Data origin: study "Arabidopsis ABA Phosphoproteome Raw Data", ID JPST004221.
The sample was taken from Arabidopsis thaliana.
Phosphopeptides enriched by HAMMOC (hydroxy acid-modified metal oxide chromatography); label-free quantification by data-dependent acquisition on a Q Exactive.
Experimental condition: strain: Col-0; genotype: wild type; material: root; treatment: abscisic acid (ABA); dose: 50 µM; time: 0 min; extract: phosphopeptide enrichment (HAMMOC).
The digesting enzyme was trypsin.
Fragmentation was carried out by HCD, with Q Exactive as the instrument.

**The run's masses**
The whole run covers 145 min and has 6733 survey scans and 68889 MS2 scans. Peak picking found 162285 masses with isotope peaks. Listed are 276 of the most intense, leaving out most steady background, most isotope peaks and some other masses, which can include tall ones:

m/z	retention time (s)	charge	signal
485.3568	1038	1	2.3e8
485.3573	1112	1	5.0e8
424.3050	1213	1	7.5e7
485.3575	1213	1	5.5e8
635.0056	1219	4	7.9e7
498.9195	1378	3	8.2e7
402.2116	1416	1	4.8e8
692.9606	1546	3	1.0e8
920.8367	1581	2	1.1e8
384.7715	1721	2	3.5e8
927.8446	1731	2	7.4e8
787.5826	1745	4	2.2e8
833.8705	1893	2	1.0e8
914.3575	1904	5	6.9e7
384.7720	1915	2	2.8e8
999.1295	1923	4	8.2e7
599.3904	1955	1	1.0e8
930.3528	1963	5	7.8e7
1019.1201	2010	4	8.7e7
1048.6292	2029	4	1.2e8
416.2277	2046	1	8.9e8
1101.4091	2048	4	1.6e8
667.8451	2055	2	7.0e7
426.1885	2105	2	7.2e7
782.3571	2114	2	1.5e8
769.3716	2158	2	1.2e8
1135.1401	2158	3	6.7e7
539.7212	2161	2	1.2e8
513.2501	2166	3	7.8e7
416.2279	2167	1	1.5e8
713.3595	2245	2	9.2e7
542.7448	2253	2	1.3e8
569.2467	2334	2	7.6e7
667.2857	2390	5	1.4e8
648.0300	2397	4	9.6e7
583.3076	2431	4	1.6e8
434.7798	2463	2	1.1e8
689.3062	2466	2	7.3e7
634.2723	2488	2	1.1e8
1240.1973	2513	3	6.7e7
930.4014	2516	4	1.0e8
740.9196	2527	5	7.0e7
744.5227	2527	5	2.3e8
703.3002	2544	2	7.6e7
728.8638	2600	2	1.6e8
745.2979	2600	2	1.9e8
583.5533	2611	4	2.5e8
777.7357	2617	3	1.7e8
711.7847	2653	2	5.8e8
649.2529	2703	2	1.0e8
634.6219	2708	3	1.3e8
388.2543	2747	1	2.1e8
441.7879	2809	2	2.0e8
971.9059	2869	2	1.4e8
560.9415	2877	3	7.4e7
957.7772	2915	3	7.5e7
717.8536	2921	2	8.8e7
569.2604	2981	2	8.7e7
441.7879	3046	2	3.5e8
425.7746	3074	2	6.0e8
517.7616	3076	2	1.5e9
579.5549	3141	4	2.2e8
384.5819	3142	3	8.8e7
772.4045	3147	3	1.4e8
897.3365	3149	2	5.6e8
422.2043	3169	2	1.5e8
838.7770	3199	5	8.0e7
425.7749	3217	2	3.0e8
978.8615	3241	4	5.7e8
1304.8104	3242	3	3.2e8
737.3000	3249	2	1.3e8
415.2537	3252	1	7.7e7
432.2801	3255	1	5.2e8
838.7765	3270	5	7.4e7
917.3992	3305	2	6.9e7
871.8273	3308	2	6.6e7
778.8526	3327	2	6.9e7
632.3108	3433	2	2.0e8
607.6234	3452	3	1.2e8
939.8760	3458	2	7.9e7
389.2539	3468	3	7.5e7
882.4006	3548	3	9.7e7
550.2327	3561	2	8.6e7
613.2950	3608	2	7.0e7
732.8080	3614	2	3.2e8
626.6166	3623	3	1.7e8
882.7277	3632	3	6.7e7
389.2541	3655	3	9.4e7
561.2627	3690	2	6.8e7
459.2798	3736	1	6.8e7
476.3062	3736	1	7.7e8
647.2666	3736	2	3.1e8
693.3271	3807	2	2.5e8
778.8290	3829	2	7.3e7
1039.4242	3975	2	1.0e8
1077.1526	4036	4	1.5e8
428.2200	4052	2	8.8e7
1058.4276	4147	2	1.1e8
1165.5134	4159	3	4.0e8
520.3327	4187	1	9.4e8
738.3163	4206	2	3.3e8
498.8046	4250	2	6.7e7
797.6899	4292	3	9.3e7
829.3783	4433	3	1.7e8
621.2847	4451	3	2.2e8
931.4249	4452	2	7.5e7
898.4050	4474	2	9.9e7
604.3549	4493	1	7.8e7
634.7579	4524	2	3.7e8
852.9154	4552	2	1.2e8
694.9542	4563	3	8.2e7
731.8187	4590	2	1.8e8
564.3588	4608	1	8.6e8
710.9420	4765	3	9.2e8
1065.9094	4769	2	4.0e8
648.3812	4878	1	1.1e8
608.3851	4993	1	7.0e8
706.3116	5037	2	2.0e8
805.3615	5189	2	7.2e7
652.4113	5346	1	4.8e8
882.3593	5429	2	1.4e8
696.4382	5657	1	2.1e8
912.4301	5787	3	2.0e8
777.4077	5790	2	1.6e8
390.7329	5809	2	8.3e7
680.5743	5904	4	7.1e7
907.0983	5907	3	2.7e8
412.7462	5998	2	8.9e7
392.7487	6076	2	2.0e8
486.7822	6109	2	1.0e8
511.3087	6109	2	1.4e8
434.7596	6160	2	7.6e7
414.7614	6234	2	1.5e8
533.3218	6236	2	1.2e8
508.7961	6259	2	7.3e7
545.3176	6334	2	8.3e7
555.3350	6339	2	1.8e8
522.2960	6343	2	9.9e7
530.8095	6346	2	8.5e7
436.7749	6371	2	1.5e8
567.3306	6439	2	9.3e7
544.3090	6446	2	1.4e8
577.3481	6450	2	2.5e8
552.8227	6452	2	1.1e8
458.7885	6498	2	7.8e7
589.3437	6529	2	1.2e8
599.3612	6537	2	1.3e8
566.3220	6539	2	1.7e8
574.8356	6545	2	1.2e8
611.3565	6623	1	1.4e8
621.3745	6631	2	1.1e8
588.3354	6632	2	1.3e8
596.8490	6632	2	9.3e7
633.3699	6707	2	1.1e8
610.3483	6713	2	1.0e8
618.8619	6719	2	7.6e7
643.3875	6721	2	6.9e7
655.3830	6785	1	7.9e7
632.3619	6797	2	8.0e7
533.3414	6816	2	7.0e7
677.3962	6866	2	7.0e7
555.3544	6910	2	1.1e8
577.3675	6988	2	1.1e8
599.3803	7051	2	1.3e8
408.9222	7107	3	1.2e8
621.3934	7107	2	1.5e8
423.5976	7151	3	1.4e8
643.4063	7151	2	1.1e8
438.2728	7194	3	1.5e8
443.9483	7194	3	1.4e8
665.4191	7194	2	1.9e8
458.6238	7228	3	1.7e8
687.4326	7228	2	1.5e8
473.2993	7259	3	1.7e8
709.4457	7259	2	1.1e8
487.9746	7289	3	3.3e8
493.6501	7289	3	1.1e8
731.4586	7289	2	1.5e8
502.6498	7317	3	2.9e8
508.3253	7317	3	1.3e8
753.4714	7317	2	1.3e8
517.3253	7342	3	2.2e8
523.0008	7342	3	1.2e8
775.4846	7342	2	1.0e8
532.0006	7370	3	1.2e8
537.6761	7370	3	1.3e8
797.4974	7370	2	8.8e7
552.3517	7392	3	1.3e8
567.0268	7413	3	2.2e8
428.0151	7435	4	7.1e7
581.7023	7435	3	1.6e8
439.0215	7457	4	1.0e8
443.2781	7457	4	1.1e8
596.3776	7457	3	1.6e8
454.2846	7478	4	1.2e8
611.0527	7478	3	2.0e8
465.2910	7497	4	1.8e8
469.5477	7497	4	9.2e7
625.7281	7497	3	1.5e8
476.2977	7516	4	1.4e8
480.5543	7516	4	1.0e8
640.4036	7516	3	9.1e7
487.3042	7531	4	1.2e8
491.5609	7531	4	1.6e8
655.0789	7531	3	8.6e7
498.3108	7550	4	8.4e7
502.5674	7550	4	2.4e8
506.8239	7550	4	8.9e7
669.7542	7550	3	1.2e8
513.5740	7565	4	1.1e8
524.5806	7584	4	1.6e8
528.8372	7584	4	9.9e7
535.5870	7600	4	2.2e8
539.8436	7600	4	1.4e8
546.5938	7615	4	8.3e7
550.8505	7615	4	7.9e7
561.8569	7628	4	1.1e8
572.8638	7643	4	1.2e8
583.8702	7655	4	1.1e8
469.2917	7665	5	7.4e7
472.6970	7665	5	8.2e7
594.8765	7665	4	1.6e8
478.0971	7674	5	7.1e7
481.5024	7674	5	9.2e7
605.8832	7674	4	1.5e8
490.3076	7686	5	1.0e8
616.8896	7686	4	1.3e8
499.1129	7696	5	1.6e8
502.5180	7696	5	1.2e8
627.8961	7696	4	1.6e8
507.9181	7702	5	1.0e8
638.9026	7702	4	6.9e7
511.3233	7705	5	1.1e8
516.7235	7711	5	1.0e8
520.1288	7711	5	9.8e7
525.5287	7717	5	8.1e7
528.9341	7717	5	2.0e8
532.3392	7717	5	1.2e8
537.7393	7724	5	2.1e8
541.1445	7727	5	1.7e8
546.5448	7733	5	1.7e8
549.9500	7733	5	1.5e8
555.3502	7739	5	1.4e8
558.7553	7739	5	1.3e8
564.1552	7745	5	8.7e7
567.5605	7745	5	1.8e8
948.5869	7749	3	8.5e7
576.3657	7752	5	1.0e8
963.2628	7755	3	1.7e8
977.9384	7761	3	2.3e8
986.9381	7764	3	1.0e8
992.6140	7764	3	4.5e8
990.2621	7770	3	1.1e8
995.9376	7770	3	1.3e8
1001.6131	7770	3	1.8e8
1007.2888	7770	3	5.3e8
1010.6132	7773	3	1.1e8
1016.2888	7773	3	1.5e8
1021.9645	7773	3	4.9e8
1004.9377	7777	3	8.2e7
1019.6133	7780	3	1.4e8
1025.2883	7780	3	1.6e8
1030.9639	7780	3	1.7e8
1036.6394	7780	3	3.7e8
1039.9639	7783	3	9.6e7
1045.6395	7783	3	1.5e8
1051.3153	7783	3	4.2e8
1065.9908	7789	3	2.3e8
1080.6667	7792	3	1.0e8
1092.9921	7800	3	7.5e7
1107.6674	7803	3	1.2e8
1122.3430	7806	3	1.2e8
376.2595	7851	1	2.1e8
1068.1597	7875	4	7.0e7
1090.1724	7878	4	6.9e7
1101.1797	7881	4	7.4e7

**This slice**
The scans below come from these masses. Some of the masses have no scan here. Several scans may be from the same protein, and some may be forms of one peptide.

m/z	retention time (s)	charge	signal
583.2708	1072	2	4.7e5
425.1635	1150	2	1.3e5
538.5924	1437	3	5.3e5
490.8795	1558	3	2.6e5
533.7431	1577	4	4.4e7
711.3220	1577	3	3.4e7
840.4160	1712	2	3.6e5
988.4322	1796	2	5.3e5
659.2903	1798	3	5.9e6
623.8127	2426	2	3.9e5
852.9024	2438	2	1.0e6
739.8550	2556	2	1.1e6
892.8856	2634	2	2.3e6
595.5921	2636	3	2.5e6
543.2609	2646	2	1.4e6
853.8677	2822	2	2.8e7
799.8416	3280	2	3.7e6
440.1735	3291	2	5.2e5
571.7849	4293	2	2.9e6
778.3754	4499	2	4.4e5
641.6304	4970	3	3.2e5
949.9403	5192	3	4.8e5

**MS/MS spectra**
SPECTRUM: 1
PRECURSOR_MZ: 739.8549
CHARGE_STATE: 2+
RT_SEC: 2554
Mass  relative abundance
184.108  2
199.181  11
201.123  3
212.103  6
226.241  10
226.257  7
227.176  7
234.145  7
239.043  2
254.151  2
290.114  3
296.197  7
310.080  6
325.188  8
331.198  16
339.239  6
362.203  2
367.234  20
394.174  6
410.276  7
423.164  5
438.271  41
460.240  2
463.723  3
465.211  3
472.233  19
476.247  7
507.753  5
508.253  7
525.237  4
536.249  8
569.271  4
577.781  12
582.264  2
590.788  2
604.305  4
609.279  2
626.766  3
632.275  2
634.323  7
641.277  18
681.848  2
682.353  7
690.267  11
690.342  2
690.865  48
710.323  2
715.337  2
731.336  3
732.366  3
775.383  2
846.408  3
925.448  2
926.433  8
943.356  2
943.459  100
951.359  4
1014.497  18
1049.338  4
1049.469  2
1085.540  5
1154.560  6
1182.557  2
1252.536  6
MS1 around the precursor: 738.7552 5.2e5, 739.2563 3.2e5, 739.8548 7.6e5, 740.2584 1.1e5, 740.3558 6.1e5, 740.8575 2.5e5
First choice: LLS(+79.97)AAPNQQNQSK, 99%
Assigned peaks: {"y2": 234.145, "y3": 362.203, "y4": 476.247, "y5": 604.305, "y6": 732.366, "y7": 846.408, "y8": 943.459, "y8²⁺": 472.233, "y9": 1014.497, "y9²⁺": 507.753, "y10": 1085.540, "y11": 1252.536, "y11²⁺": 626.766, "b2": 227.176, "b3": 394.174, "b4": 465.211, "b5": 536.249, "y6-NH3": 715.337, "y8-H2O": 925.448, "y8-NH3": 926.433, "y8-NH3²⁺": 463.723, "y11-H3PO4": 1154.560, "y11-H3PO4²⁺": 577.781, "y12-H3PO4²⁺": 634.323, "b3-H3PO4": 296.197, "b4-H3PO4": 367.234, "b5-H3PO4": 438.271, "a2": 199.181, "a5": 508.253, "p-H3PO4²⁺": 690.865, "p-NH3²⁺": 731.336, "int(PN-CO)": 184.108, "int(PN)": 212.103, "int(S(+79.97)A)": 239.043, "int(S(+79.97)AA)": 310.080, "int(LS(+79.97)AA)": 423.164, "int(PNQQN)": 582.264, "int(PNQQNQ)": 710.323}

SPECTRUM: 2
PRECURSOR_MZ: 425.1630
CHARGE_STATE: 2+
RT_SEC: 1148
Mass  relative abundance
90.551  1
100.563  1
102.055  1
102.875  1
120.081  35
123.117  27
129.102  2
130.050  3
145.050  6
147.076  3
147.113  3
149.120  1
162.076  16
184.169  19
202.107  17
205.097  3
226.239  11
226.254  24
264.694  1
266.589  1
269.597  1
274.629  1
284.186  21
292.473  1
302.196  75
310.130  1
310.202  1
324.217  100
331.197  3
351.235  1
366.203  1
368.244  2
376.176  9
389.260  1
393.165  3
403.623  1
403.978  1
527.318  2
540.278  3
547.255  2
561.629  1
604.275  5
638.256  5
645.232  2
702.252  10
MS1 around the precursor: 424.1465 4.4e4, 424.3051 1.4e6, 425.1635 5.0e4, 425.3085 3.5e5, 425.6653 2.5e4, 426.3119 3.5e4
First choice: FGM(+15.99)S(+79.97)PSK, 95%
Assigned peaks: {"y1": 147.113, "y3": 331.197, "y5": 645.232, "y6": 702.252, "b2": 205.097, "y1-H2O": 129.102, "y5-H3PO4": 547.255, "y6-H3PO4": 604.275, "y6-CH4SO": 638.256, "p-H3PO4²⁺": 376.176, "p-CH4SO²⁺": 393.165, "imm F": 120.081}

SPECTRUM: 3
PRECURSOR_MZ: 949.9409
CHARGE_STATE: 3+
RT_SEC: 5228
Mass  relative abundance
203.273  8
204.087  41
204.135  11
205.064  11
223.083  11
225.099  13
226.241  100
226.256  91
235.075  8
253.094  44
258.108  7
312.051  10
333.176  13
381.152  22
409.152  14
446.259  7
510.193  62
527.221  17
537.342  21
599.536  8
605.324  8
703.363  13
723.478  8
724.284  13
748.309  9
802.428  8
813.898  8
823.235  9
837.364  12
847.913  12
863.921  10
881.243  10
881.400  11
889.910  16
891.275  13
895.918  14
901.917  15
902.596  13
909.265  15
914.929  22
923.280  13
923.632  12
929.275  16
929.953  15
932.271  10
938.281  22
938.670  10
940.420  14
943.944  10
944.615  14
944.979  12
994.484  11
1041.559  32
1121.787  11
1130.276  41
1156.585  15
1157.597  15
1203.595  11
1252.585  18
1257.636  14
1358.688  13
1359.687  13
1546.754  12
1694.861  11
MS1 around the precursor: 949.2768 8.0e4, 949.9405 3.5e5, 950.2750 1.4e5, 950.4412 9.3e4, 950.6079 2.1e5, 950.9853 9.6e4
First choice: unassigned

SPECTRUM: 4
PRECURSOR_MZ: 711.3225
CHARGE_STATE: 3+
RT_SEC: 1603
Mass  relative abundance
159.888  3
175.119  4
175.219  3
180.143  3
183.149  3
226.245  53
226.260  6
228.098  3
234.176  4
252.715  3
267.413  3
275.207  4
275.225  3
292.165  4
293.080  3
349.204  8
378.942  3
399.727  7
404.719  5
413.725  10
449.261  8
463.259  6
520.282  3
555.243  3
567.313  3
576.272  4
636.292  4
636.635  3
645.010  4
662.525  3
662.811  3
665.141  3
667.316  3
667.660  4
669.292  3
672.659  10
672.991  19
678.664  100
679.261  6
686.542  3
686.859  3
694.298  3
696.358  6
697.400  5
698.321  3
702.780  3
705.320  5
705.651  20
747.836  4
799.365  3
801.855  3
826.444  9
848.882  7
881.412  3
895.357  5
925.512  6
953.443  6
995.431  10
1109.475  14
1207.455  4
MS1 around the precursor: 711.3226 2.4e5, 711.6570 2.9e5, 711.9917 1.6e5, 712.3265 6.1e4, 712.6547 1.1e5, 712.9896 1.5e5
First choice: RKPISDEVNDS(+79.97)DEEYKK, 90%
Assigned peaks: {"y2": 275.207, "y4": 567.313, "y5": 696.358, "y9": 1207.455, "b6": 697.400, "b6²⁺": 349.204, "b7": 826.444, "b7²⁺": 413.725, "b8": 925.512, "b8²⁺": 463.259, "b9²⁺": 520.282, "y8-H3PO4": 995.431, "y9-H3PO4": 1109.475, "y9-H3PO4²⁺": 555.243, "y11-H3PO4²⁺": 669.292, "b7-H2O²⁺": 404.719, "p-H3PO4³⁺": 678.664, "p-H2O³⁺": 705.320, "p-NH3³⁺": 705.651, "int(YK)": 292.165}

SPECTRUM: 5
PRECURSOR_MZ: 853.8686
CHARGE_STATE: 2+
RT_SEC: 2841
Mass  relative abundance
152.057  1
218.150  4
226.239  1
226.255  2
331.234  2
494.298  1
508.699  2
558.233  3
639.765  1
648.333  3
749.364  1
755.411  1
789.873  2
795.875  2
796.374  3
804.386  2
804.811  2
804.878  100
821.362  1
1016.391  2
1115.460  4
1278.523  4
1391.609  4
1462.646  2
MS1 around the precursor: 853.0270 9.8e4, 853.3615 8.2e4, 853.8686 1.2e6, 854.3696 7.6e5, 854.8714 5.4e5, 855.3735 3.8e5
First choice: (+42.01)-S(+79.97)SDSSREENVYLAK, 95%
Assigned peaks: {"y2": 218.150, "y3": 331.234, "y4": 494.298, "y11²⁺": 648.333, "y13²⁺": 749.364, "b9-H3PO4": 1016.391, "b9-H3PO4²⁺": 508.699, "b10-H3PO4": 1115.460, "b10-H3PO4²⁺": 558.233, "b11-H3PO4": 1278.523, "b11-H3PO4²⁺": 639.765, "b12-H3PO4": 1391.609, "b13-H3PO4": 1462.646, "p-H3PO4²⁺": 804.878}

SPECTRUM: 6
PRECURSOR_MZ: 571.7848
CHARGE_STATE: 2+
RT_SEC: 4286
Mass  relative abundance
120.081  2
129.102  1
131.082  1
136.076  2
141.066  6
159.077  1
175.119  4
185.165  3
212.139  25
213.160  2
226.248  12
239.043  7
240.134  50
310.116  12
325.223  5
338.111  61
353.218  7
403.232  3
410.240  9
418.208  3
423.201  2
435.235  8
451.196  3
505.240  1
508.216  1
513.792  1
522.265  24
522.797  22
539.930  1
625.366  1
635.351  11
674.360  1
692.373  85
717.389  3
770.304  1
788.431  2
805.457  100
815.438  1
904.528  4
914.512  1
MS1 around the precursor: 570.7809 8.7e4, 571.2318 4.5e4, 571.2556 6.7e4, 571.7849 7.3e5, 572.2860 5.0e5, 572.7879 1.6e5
First choice: S(+79.97)AVIGLSPYR, 99%
Assigned peaks: {"y1": 175.119, "y3": 435.235, "y4": 522.265, "y5": 635.351, "y6": 692.373, "y7": 805.457, "y7²⁺": 403.232, "y8": 904.528, "b2": 239.043, "b3": 338.111, "b4": 451.196, "b5": 508.216, "y3-NH3": 418.208, "y4-NH3": 505.240, "y6-H2O": 674.360, "y7-NH3": 788.431, "b2-H3PO4": 141.066, "b3-H3PO4": 240.134, "b4-H3PO4": 353.218, "b5-H3PO4": 410.240, "a3": 310.116, "a4": 423.201, "p-H3PO4²⁺": 522.797, "int(VI-CO)": 185.165, "int(VI)": 213.160, "imm Y": 136.076}

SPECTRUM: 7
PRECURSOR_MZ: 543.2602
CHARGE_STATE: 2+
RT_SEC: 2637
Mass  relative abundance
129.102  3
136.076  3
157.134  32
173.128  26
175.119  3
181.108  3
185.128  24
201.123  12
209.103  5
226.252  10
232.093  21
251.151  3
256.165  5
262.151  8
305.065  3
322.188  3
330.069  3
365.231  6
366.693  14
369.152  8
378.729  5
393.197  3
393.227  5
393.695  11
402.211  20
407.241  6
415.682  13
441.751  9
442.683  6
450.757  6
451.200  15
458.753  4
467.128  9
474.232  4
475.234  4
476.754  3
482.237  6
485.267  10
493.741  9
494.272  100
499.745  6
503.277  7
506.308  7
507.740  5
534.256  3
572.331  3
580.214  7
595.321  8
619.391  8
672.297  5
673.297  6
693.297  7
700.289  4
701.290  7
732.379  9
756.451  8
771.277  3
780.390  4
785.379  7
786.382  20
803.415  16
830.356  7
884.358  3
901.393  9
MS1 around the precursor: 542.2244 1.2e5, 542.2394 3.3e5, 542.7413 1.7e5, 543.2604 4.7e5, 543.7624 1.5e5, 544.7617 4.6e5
First choice: ALAHLLHGS(+79.97)S, 55% or ALAHLLHGSS(+79.97), 40%
The fragments leave the site open.
Assigned peaks (best match): {"y3": 330.069, "y4": 467.128, "y5": 580.214, "y6": 693.297, "y7": 830.356, "y7²⁺": 415.682, "y8": 901.393, "y8²⁺": 451.200, "y9²⁺": 507.740, "b2": 185.128, "b3": 256.165, "b4": 393.227, "b5": 506.308, "b6": 619.391, "b7": 756.451, "b7²⁺": 378.729, "b8²⁺": 407.241, "y3-H3PO4": 232.093, "y4-H3PO4": 369.152, "y5-H3PO4": 482.237, "y6-H3PO4": 595.321, "y7-H3PO4": 732.379, "y7-H3PO4²⁺": 366.693, "y8-H3PO4": 803.415, "y8-H3PO4²⁺": 402.211, "y9-H3PO4²⁺": 458.753, "b9-H3PO4²⁺": 441.751, "a2": 157.134, "a4": 365.231, "p-H3PO4²⁺": 494.272, "p-H2O²⁺": 534.256, "int(AH-CO)": 181.108, "int(AH)": 209.103, "int(HL)": 251.151, "int(LAH)": 322.188}

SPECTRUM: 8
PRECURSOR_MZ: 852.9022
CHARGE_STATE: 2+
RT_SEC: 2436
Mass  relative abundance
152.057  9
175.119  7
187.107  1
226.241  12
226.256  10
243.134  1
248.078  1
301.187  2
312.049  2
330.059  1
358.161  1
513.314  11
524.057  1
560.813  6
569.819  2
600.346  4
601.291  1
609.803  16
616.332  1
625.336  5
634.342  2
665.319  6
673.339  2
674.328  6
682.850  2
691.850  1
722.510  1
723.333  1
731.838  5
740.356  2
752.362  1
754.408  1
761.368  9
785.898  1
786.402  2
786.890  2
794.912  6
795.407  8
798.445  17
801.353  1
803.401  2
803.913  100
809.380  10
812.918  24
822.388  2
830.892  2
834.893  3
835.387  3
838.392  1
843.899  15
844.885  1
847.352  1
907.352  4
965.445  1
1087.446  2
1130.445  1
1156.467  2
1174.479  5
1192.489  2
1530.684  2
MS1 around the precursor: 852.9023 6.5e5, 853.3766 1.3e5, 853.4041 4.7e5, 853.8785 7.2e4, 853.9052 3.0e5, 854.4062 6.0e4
First choice: IEDEPRS(+79.97)PTSPQLR, 99%
Assigned peaks: {"y1": 175.119, "y4": 513.314, "y5": 600.346, "y7": 798.445, "y8": 965.445, "y10²⁺": 609.803, "y11²⁺": 674.328, "y12²⁺": 731.838, "b2": 243.134, "b3": 358.161, "b6": 740.356, "b7": 907.352, "b10": 1192.489, "b13": 1530.684, "y10-H3PO4²⁺": 560.813, "y10-NH3²⁺": 601.291, "y11-H3PO4²⁺": 625.336, "y11-H2O²⁺": 665.319, "y12-H3PO4²⁺": 682.850, "b6-NH3": 723.333, "b7-H3PO4": 809.380, "b9-H2O": 1087.446, "b10-H2O": 1174.479, "p-H3PO4²⁺": 803.913, "p-H2O²⁺": 843.899}

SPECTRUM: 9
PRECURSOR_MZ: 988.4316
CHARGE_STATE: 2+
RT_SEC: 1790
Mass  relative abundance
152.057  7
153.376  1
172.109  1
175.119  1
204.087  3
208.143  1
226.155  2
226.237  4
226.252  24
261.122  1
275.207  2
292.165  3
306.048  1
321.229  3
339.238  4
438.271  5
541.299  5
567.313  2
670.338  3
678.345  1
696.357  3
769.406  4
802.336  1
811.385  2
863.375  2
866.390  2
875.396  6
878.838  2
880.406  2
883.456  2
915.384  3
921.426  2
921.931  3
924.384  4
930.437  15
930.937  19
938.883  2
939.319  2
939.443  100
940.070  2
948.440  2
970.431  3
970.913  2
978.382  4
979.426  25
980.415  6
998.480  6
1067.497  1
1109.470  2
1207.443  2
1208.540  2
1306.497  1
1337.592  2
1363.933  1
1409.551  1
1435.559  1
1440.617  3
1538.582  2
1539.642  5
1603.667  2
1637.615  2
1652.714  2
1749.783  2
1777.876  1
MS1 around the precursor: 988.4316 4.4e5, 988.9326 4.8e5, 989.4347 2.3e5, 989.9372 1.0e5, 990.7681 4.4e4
Relative to scan 4, this peptide measures about 156.10 Da lighter. The peaks in common include that scan's y2, y4, y5 and y9. Moved by the same mass: scan 4's b6 to 541.299 (b5 here), b7 to 670.338 (b6 here), b8 to 769.406 (b7 here).
First choice: KPISDEVNDS(+79.97)DEEYKK, 99%
Assigned peaks: {"y2": 275.207, "y3": 438.271, "y4": 567.313, "y5": 696.357, "y6": 811.385, "y7": 978.382, "y9": 1207.443, "y11": 1435.559, "y13": 1637.615, "y15²⁺": 924.384, "b2": 226.155, "b3": 339.238, "b5": 541.299, "b6": 670.338, "b7": 769.406, "b8": 883.456, "b9": 998.480, "b12": 1409.551, "b13": 1538.582, "b15²⁺": 915.384, "y5-H2O": 678.345, "y7-H3PO4": 880.406, "y9-H3PO4": 1109.470, "y10-H3PO4": 1208.540, "y11-H3PO4": 1337.592, "y13-H3PO4": 1539.642, "y14-H3PO4": 1652.714, "y15-H3PO4": 1749.783, "y15-H3PO4²⁺": 875.396, "b2-H2O": 208.143, "b3-H2O": 321.229, "b10-H3PO4": 1067.497, "b13-H3PO4": 1440.617, "b14-H3PO4": 1603.667, "b14-H3PO4²⁺": 802.336, "b15-H3PO4²⁺": 866.390, "p-H3PO4²⁺": 939.443, "p-H2O²⁺": 979.426, "int(YK)": 292.165}

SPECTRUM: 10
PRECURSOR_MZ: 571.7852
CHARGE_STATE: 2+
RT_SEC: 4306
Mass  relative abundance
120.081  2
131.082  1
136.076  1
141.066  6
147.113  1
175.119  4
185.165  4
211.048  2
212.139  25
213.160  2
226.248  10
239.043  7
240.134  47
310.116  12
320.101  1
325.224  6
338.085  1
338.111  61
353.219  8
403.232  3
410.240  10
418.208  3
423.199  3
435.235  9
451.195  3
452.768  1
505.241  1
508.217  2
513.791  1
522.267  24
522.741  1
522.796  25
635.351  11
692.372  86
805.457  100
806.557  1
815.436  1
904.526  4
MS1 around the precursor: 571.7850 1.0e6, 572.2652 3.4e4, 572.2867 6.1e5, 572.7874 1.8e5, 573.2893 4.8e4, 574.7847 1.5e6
The same precursor as scan 6 and at about the same time. Shared peaks include that scan's y1, y3, y4, y5, y6, y7, y7²⁺ and y8.
First choice: S(+79.97)AVIGLSPYR, 99%
Assigned peaks: {"y1": 175.119, "y3": 435.235, "y4": 522.267, "y5": 635.351, "y6": 692.372, "y7": 805.457, "y7²⁺": 403.232, "y8": 904.526, "y8²⁺": 452.768, "b2": 239.043, "b3": 338.111, "b4": 451.195, "b5": 508.217, "y3-NH3": 418.208, "y4-NH3": 505.241, "b2-H3PO4": 141.066, "b3-H3PO4": 240.134, "b3-H2O": 320.101, "b4-H3PO4": 353.219, "b5-H3PO4": 410.240, "a2": 211.048, "a3": 310.116, "a4": 423.199, "p-H3PO4²⁺": 522.796, "int(VI-CO)": 185.165, "int(VI)": 213.160, "imm Y": 136.076}

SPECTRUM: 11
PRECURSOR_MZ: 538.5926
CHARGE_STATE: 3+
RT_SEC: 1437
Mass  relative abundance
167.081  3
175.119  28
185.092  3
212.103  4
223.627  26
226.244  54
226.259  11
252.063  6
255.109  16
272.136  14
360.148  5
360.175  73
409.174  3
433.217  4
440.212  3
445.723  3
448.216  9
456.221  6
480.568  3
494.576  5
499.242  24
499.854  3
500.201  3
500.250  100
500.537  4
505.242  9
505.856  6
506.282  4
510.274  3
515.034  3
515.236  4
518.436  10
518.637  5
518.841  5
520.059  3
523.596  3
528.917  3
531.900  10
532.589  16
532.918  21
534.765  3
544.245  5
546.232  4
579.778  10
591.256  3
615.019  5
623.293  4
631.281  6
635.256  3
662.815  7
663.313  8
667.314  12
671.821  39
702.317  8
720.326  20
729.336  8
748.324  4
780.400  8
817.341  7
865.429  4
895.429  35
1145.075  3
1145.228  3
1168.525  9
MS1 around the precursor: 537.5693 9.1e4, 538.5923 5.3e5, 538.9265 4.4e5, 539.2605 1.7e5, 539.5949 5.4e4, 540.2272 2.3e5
First choice: DRPSPNLDASDRDR, 99%
Assigned peaks: {"y1": 175.119, "y3²⁺": 223.627, "y6²⁺": 360.175, "y10²⁺": 579.778, "y11²⁺": 623.293, "y12²⁺": 671.821, "y13³⁺": 500.250, "b2": 272.136, "b4": 456.221, "b6": 667.314, "b7": 780.400, "b8": 895.429, "b8²⁺": 448.216, "b11": 1168.525, "b12²⁺": 662.815, "b13²⁺": 720.326, "y4-NH3": 544.245, "y5-NH3": 631.281, "y6-NH3": 702.317, "y7-NH3": 817.341, "y7-NH3²⁺": 409.174, "y12-NH3²⁺": 663.313, "b2-NH3": 255.109, "p-H2O³⁺": 532.589, "p-NH3³⁺": 532.918, "int(PS-H2O)": 167.081, "int(PS)": 185.092, "int(PN)": 212.103, "int(PNLD)": 440.212}

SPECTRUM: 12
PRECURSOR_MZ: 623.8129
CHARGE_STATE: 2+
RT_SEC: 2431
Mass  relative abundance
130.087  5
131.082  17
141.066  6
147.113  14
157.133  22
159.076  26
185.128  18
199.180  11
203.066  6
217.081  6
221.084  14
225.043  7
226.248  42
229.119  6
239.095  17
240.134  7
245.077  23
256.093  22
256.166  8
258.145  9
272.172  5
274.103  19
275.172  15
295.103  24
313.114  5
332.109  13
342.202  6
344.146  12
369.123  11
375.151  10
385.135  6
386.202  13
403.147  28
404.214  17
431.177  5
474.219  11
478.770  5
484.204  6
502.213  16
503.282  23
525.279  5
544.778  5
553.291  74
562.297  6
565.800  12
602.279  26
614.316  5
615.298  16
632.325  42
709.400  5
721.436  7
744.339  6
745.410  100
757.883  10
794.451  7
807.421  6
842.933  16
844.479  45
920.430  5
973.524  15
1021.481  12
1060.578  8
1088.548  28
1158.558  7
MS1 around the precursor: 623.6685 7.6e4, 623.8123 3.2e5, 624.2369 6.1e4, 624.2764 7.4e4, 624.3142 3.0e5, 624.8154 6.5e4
First choice: ASDEVLEVEQK, 99%
Assigned peaks: {"y1": 147.113, "y2": 275.172, "y3": 404.214, "y4": 503.282, "y5": 632.325, "y6": 745.410, "y7": 844.479, "y8": 973.524, "y9": 1088.548, "y9²⁺": 544.778, "b2": 159.076, "b3": 274.103, "b4": 403.147, "b5": 502.213, "b6": 615.298, "b7": 744.339, "y1-NH3": 130.087, "y2-NH3": 258.145, "y3-H2O": 386.202, "y5-H2O": 614.316, "y10-NH3": 1158.558, "b2-H2O": 141.066, "b3-H2O": 256.093, "b4-H2O": 385.135, "b5-H2O": 484.204, "a2": 131.082, "a4": 375.151, "a5": 474.219, "int(SD)": 203.066, "int(DE-CO)": 217.081, "int(EV)": 229.119, "int(DE)": 245.077, "int(SDE)": 332.109, "int(EVL)": 342.202, "int(DEV)": 344.146, "int(SDEV)": 431.177}

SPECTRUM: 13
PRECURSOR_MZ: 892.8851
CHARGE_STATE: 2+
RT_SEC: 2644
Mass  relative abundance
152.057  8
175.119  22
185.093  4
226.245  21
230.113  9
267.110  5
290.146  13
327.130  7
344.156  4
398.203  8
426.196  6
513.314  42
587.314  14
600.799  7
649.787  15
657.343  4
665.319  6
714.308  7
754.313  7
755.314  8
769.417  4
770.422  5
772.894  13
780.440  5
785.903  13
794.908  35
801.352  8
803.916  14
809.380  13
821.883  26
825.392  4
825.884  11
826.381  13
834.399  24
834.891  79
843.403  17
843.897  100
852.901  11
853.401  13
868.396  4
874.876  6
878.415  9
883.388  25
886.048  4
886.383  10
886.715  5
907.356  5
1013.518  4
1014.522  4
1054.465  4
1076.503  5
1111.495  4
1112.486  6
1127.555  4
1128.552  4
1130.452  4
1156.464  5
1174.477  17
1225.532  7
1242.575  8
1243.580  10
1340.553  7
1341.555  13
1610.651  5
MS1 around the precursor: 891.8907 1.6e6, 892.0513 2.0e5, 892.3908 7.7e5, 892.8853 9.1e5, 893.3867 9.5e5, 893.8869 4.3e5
Against scan 8, this peptide measures about 79.97 Da heavier. The peaks in common include scan 8's b7, y1 and y4. Moved by the same mass, divided by the ion's charge: scan 8's b13 to 1610.651, y7 to 878.415, y10²⁺ to 649.787, y11²⁺ to 714.308.
First choice: IEDEPRS(+79.97)PTS(+79.97)PQLR, 85% or other, 15%
Assigned peaks: {"y1": 175.119, "y4": 513.314, "y7": 878.415, "y10²⁺": 649.787, "y11²⁺": 714.308, "b7": 907.356, "b13": 1610.651, "y7-H3PO4": 780.440, "y10-H3PO4²⁺": 600.799, "y11-H3PO4²⁺": 665.319, "b7-H3PO4": 809.380, "b10-H3PO4": 1174.477, "p-H3PO4²⁺": 843.897}

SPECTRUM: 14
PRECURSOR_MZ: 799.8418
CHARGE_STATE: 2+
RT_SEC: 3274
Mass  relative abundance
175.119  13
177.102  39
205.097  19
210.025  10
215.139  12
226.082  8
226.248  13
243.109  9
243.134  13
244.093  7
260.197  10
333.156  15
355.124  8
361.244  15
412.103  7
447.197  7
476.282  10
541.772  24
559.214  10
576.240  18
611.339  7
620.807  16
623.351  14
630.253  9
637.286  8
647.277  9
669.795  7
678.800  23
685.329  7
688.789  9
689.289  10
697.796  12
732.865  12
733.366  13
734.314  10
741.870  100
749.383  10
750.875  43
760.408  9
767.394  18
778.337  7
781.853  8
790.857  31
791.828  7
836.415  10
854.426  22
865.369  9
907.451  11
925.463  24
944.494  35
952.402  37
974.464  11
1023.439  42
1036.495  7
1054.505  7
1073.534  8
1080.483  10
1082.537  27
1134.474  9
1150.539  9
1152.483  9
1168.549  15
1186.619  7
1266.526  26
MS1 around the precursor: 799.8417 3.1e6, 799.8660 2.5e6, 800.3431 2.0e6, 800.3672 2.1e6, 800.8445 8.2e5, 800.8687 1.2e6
First choice: GFQNEASSS(+79.97)SYTLK, 90% or GFQNEASSSS(+79.97)YTLK, 5%
The fragments leave the site open.
Assigned peaks (best match): {"y2": 260.197, "y3": 361.244, "y5": 611.339, "y6": 778.337, "y7": 865.369, "y8": 952.402, "y9": 1023.439, "y10": 1152.483, "y11": 1266.526, "y12²⁺": 697.796, "b2": 205.097, "b3": 333.156, "b4": 447.197, "b5": 576.240, "b6": 647.277, "b7": 734.314, "y7-H3PO4": 767.394, "y8-H3PO4": 854.426, "y9-H3PO4": 925.463, "y10-H3PO4": 1054.505, "y10-H2O": 1134.474, "y11-H3PO4": 1168.549, "y12-H2O²⁺": 688.789, "y12-NH3²⁺": 689.289, "b5-NH3": 559.214, "b6-NH3": 630.253, "a2": 177.102, "int(TL)": 215.139, "int(NE-H2O)": 226.082, "int(QN)": 243.109, "int(NE)": 244.093}

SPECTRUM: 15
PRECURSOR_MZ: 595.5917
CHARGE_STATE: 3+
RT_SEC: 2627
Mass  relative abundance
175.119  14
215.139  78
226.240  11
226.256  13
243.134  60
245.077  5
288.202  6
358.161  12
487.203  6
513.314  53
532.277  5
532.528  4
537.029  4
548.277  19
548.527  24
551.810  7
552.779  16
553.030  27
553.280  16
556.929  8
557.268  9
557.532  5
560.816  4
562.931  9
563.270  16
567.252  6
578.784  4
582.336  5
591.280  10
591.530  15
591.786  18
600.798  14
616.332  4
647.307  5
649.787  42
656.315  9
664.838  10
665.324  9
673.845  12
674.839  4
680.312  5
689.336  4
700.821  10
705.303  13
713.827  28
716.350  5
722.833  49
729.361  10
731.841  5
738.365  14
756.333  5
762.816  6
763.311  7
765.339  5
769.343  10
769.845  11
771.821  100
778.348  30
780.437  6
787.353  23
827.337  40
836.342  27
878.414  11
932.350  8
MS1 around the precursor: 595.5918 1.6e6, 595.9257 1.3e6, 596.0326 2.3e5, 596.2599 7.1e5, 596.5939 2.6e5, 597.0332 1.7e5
Same neutral mass as scan 13, in a different charge state and at about the same time. Shared peaks include scan 13's y1, y4, y7 and y10²⁺.
First choice: IEDEPRS(+79.97)PTS(+79.97)PQLR, 98%
Assigned peaks: {"y1": 175.119, "y2": 288.202, "y4": 513.314, "y5": 680.312, "y7": 878.414, "y10²⁺": 649.787, "y12²⁺": 771.821, "y13²⁺": 836.342, "b2": 243.134, "b3": 358.161, "b4": 487.203, "y5-H3PO4": 582.336, "y7-H3PO4": 780.437, "y10-H3PO4²⁺": 600.798, "y11-H3PO4²⁺": 665.324, "y11-H2O²⁺": 705.303, "y12-H3PO4²⁺": 722.833, "y12-H2O²⁺": 762.816, "y12-NH3²⁺": 763.311, "y13-H3PO4²⁺": 787.353, "y13-H2O²⁺": 827.337, "a2": 215.139, "p-H3PO4³⁺": 562.931, "int(ED)": 245.077, "p-H3PO4³⁺ 13C": 563.270}

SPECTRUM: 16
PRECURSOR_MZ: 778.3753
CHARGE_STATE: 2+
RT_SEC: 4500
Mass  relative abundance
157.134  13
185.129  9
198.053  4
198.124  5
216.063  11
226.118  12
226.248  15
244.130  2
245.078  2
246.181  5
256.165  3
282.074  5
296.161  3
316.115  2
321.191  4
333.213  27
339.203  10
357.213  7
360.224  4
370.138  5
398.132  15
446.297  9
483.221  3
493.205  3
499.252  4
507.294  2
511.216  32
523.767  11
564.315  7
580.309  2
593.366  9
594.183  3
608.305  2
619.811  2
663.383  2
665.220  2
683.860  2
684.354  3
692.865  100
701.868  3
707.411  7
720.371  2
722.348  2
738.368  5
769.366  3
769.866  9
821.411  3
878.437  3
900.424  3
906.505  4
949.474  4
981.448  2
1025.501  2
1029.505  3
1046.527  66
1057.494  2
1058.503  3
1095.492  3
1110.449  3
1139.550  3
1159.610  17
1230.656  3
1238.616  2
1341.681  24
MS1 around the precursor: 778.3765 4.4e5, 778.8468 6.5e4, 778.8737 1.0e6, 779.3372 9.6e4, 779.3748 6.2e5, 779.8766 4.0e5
First choice: AIANEC(+47.98)QANFISVK, 90%
Assigned peaks: {"y2": 246.181, "y3": 333.213, "y4": 446.297, "y5": 593.366, "y6": 707.411, "y8": 906.505, "y9": 1057.494, "b2": 185.129, "b3": 256.165, "b5": 499.252, "b10": 1110.449, "a2": 157.134, "p-H2O²⁺": 769.366, "p-NH3²⁺": 769.866}

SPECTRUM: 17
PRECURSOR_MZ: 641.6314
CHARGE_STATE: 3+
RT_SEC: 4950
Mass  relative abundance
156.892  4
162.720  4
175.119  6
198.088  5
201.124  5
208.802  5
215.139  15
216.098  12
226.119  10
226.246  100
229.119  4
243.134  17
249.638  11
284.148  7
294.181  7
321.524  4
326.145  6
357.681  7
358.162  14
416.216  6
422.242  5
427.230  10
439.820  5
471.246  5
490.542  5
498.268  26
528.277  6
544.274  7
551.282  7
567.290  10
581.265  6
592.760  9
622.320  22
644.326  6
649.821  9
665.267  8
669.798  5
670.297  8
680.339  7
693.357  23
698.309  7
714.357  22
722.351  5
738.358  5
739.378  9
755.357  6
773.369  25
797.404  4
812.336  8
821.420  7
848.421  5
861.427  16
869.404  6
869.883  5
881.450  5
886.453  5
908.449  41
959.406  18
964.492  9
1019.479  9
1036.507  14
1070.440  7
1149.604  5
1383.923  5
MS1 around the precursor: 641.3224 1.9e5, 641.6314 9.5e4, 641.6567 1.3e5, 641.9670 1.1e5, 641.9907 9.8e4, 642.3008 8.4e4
First choice: IGQQTGPGPQFFS(+79.97)PPER, 99%
Assigned peaks: {"y1": 175.119, "y4": 498.268, "y4²⁺": 249.638, "y5": 665.267, "y6": 812.336, "y7": 959.406, "y9²⁺": 592.760, "y11²⁺": 669.798, "y12²⁺": 698.309, "b4": 427.230, "b5": 528.277, "b8": 739.378, "b10": 964.492, "y5-H3PO4²⁺": 284.148, "y6-H3PO4": 714.357, "y6-H3PO4²⁺": 357.681, "y7-H3PO4": 861.427, "y8-NH3": 1070.440, "b6-H2O": 567.290, "b8-NH3": 722.351, "y11²⁺ 13C": 670.297}
Probable second peptide in the scan: IEDLSSQIQSQAAEQFK, charge 3, m/z 641.32; its peaks: b2 243.134, y2 294.181, b3 358.162, y3 422.242, b4 471.246, y4 551.282, y5 622.320, y6 693.357, b7 773.369, y7 821.420, b8 886.453, y8 908.449, y9 1036.507

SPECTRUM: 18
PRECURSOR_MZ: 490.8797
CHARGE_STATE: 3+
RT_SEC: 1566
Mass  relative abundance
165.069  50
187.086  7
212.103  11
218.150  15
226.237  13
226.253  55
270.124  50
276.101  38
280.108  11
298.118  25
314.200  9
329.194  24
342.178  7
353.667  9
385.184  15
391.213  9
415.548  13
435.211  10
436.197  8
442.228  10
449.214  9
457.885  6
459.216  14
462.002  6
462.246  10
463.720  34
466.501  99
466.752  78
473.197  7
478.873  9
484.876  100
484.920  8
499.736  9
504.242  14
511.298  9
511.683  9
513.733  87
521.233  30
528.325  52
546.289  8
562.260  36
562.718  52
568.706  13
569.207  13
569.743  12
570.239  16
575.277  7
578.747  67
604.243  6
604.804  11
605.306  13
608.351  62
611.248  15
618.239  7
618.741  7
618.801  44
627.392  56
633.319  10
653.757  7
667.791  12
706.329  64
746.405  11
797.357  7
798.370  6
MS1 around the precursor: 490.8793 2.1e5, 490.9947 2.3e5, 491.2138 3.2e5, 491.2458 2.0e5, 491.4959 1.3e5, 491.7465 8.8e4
First choice: QWDDGADHDNVAK, 99%
Assigned peaks: {"y2": 218.150, "y5": 546.289, "y6²⁺": 342.178, "y7": 798.370, "y8²⁺": 435.211, "y9²⁺": 463.720, "y10²⁺": 521.233, "y11²⁺": 578.747, "y11-H2O²⁺": 569.743, "y11-NH3²⁺": 570.239, "b2-NH3": 298.118, "b9-H2O²⁺": 511.683, "b10-H2O²⁺": 568.706, "b11-H2O²⁺": 618.239, "b12-H2O²⁺": 653.757, "p-H2O³⁺": 484.876, "b10-H2O²⁺ 13C": 569.207, "b11-H2O²⁺ 13C": 618.741}

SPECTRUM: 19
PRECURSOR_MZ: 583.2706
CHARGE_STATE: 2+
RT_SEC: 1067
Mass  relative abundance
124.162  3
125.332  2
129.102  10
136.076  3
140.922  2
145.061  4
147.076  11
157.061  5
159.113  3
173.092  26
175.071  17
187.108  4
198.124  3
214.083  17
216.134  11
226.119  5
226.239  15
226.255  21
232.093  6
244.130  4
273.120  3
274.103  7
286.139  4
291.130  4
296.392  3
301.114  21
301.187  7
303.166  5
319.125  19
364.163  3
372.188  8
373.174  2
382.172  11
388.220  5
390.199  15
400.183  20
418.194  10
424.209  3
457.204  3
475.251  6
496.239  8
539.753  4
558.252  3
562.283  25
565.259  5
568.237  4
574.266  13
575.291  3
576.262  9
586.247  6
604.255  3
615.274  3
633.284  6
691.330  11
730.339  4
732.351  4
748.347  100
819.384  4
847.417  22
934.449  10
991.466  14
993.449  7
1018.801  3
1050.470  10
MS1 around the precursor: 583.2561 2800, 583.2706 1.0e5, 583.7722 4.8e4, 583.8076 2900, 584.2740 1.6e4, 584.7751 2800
First choice: KSSDDDKENK, 90%
Assigned peaks: {"y3": 390.199, "y6": 748.347, "b2": 216.134, "b3": 303.166, "b4": 418.194, "y1-H2O": 129.102, "y2-NH3": 244.130, "y3-H2O": 372.188, "y3-NH3": 373.174, "y6-H2O": 730.339, "b2-H2O": 198.124, "b3-NH3": 286.139, "b4-H2O": 400.183, "p-H2O²⁺": 574.266}

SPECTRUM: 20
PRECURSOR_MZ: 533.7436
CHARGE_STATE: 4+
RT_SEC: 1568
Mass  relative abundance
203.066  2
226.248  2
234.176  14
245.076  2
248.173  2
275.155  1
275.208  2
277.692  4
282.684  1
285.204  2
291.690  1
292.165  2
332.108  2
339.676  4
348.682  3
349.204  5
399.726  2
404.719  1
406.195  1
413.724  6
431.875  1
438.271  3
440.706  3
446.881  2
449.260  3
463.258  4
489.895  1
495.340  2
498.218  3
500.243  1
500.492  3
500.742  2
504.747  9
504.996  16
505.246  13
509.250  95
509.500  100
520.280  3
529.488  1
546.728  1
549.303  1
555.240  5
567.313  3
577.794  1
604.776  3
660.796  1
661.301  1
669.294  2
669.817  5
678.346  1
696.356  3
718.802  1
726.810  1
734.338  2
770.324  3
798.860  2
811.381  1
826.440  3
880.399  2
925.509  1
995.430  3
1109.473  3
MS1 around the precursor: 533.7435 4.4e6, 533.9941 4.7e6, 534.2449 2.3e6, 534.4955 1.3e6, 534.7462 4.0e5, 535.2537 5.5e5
The same neutral mass as scan 4, in a different charge state. Recurring here: that scan's b7, b7²⁺, b8, b8²⁺, b9²⁺, y2, y4 and y5.
First choice: RKPISDEVNDS(+79.97)DEEYKK, 99%
Assigned peaks: {"y2": 275.208, "y3": 438.271, "y4": 567.313, "y5": 696.356, "y5²⁺": 348.682, "y6": 811.381, "y6²⁺": 406.195, "b2": 285.204, "b4": 495.340, "b4²⁺": 248.173, "b5²⁺": 291.690, "b6²⁺": 349.204, "b7": 826.440, "b7²⁺": 413.724, "b8": 925.509, "b8²⁺": 463.258, "b9²⁺": 520.280, "b10²⁺": 577.794, "b12²⁺": 718.802, "y4-H2O": 549.303, "y4-H2O²⁺": 275.155, "y5-H2O": 678.346, "y5-H2O²⁺": 339.676, "y7-H3PO4": 880.399, "y7-H3PO4²⁺": 440.706, "y8-H3PO4": 995.430, "y8-H3PO4²⁺": 498.218, "y9-H3PO4": 1109.473, "y9-H3PO4²⁺": 555.240, "y10-H3PO4²⁺": 604.776, "y11-H3PO4²⁺": 669.294, "y12-H3PO4²⁺": 726.810, "y13-H3PO4²⁺": 770.324, "b5-H2O²⁺": 282.684, "b7-H2O²⁺": 404.719, "b12-H3PO4²⁺": 669.817, "b13-H3PO4²⁺": 734.338, "b14-H3PO4²⁺": 798.860, "p-H3PO4⁴⁺": 509.250, "p-NH3⁴⁺": 529.488, "int(SD)": 203.066, "int(DE)": 245.076, "int(YK)": 292.165, "int(SDE)": 332.108, "p-H3PO4⁴⁺ 13C": 509.500}

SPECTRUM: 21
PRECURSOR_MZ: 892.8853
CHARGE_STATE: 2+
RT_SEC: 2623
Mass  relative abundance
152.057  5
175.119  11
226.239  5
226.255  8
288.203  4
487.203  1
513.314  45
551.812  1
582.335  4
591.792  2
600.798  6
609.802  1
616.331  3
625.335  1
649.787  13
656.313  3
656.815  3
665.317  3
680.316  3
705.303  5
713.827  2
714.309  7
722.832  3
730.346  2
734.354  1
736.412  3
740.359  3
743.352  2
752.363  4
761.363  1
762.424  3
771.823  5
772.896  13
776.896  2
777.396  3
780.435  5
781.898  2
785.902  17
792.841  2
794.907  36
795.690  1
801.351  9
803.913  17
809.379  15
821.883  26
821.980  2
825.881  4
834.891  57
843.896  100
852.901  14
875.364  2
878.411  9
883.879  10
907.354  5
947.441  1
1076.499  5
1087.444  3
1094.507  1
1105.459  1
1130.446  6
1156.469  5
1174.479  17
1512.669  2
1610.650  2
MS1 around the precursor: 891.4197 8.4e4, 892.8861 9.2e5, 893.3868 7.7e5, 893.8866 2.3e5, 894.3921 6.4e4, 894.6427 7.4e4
The same precursor as scan 13 and at about the same time. Shared peaks include scan 13's b7, b13, y1, y4, y7, y10²⁺ and y11²⁺.
First choice: IEDEPRS(+79.97)PTS(+79.97)PQLR, 99%
Assigned peaks: {"y1": 175.119, "y2": 288.203, "y4": 513.314, "y5": 680.316, "y7": 878.411, "y10²⁺": 649.787, "y11²⁺": 714.309, "y12²⁺": 771.823, "b4": 487.203, "b6": 740.359, "b7": 907.354, "b9": 1105.459, "b13": 1610.650, "y5-H3PO4": 582.335, "y7-H3PO4": 780.435, "y8-H3PO4": 947.441, "y10-H3PO4²⁺": 600.798, "y11-H3PO4²⁺": 665.317, "y11-H2O²⁺": 705.303, "y12-H3PO4²⁺": 722.832, "b7-H3PO4": 809.379, "b9-H2O": 1087.444, "b10-H3PO4": 1174.479, "b13-H3PO4": 1512.669, "p-H3PO4²⁺": 843.896, "p-H2O²⁺": 883.879}

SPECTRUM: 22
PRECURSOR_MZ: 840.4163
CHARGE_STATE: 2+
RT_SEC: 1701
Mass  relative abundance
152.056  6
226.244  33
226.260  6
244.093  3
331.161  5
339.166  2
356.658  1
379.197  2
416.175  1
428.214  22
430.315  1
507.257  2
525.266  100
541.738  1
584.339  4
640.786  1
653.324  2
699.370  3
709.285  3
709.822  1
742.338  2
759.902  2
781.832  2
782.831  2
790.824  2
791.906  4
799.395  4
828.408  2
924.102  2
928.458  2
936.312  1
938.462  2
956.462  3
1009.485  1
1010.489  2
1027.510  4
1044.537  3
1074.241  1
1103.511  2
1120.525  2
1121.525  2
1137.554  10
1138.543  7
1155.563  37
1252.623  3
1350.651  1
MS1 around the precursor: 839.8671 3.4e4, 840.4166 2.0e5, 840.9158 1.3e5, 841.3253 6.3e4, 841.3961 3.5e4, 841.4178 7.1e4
First choice: EVQKVDEQAQPPPSQ, 99%
Assigned peaks: {"y3": 331.161, "y4": 428.214, "y5": 525.266, "y6": 653.324, "b5": 584.339, "b6": 699.370, "b7": 828.408, "b8": 956.462, "b9": 1027.510, "b10": 1155.563, "b11": 1252.623, "y5-H2O": 507.257, "b3-H2O": 339.166, "b8-H2O": 938.462, "b9-H2O": 1009.485, "b10-H2O": 1137.554, "b10-NH3": 1138.543, "int(PPPS)": 379.197, "b9-H2O 13C": 1010.489}

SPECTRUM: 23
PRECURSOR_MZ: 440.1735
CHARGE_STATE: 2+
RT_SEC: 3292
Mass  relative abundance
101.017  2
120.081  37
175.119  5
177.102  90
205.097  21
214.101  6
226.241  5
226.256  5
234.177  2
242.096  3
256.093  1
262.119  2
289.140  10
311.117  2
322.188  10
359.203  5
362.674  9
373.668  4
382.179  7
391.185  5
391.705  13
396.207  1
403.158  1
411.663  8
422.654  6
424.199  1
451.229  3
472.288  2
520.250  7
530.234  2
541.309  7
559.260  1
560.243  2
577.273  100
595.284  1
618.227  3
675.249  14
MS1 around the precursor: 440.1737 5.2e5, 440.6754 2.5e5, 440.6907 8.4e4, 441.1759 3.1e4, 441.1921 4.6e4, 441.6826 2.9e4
First choice: GFGS(+79.97)EFR, 99%
Assigned peaks: {"y1": 175.119, "y2": 322.188, "y3": 451.229, "y4": 618.227, "y5": 675.249, "y6²⁺": 411.663, "b2": 205.097, "b3": 262.119, "y4-H3PO4": 520.250, "y5-H3PO4": 577.273, "y5-H3PO4²⁺": 289.140, "y6-H3PO4²⁺": 362.674, "a2": 177.102, "p-H3PO4²⁺": 391.185, "imm F": 120.081}

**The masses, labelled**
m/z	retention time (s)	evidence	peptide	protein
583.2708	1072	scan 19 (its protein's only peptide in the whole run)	KSSDDDKENK	At5g64030 (rests on one peptide)
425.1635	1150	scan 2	FGM(+15.99)S(+79.97)PSK	CDC48A (or a close relative)
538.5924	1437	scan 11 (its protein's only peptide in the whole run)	DRPSPNLDASDRDR	UGT71C3 (rests on one peptide)
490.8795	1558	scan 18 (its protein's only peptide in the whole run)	QWDDGADHDNVAK	JAL10 (rests on one peptide)
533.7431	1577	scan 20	RKPISDEVNDS(+79.97)DEEYKK	T2E22.20
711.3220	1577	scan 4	RKPISDEVNDS(+79.97)DEEYKK	T2E22.20
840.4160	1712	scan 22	EVQKVDEQAQPPPSQ	GRF5
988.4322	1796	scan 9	KPISDEVNDS(+79.97)DEEYKK	T2E22.20
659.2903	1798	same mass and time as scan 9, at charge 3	KPISDEVNDS(+79.97)DEEYKK	T2E22.20
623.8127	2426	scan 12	ASDEVLEVEQK	NRP1 (or a close relative)
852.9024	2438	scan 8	IEDEPRS(+79.97)PTSPQLR	mannose-1-phosphate guanylyltransferase (A0A178V7C0)
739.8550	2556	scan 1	LLS(+79.97)AAPNQQNQSK	mannose-1-phosphate guanylyltransferase (A0A178V7C0)
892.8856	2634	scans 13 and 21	IEDEPRS(+79.97)PTS(+79.97)PQLR	mannose-1-phosphate guanylyltransferase (A0A178V7C0)
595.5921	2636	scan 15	IEDEPRS(+79.97)PTS(+79.97)PQLR	mannose-1-phosphate guanylyltransferase (A0A178V7C0)
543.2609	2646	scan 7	ALAHLLHGS(+79.97)S (site uncertain)	Proline-rich cell wall protein-like (Q8LG11)
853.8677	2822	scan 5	(+42.01)-S(+79.97)SDSSREENVYLAK	GRF5
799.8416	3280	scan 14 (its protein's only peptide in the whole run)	GFQNEASSS(+79.97)SYTLK (site uncertain)	AVT3C (rests on one peptide)
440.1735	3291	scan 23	GFGS(+79.97)EFR	CDC48A (or a close relative)
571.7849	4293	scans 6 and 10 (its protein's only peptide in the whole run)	S(+79.97)AVIGLSPYR	At1g14390 (rests on one peptide)
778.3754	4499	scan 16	AIANEC(+47.98)QANFISVK	CDC48A (or a close relative)
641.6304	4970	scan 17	IGQQTGPGPQFFS(+79.97)PPER	Proline-rich cell wall protein-like (Q8LG11)
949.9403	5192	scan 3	unlabelled	-

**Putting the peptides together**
- Scans 1, 8, 13, 15 and 21: 2 peptides of mannose-1-phosphate guanylyltransferase (AXX17_At3g50210, A0A178V7C0). These scans cover residues 426-438 and 510-523 of its 652 residues.
- Scans 2, 16 and 23: 3 peptides of Cell division control protein 48 homolog A (CDC48A, P54609). These scans cover residues 509-515, 533-546 and 771-777 of its 809 residues. Each could also come from a close relative.
- Scans 4, 9 and 20: 2 peptides of Uncharacterized protein T2E22.20 (T2E22.20, Q9C7A7). These scans cover residues 116-132 of its 297 residues.
- Scans 5 and 22: 2 peptides of 14-3-3-like protein GF14 upsilon (GRF5, P42645). These scans cover residues 2-15 and 254-268 of its 268 residues.
- Scans 7 and 17: 2 peptides of Proline-rich cell wall protein-like (At5g53330, Q8LG11). These scans cover residues 40-56 and 212-221 of its 221 residues.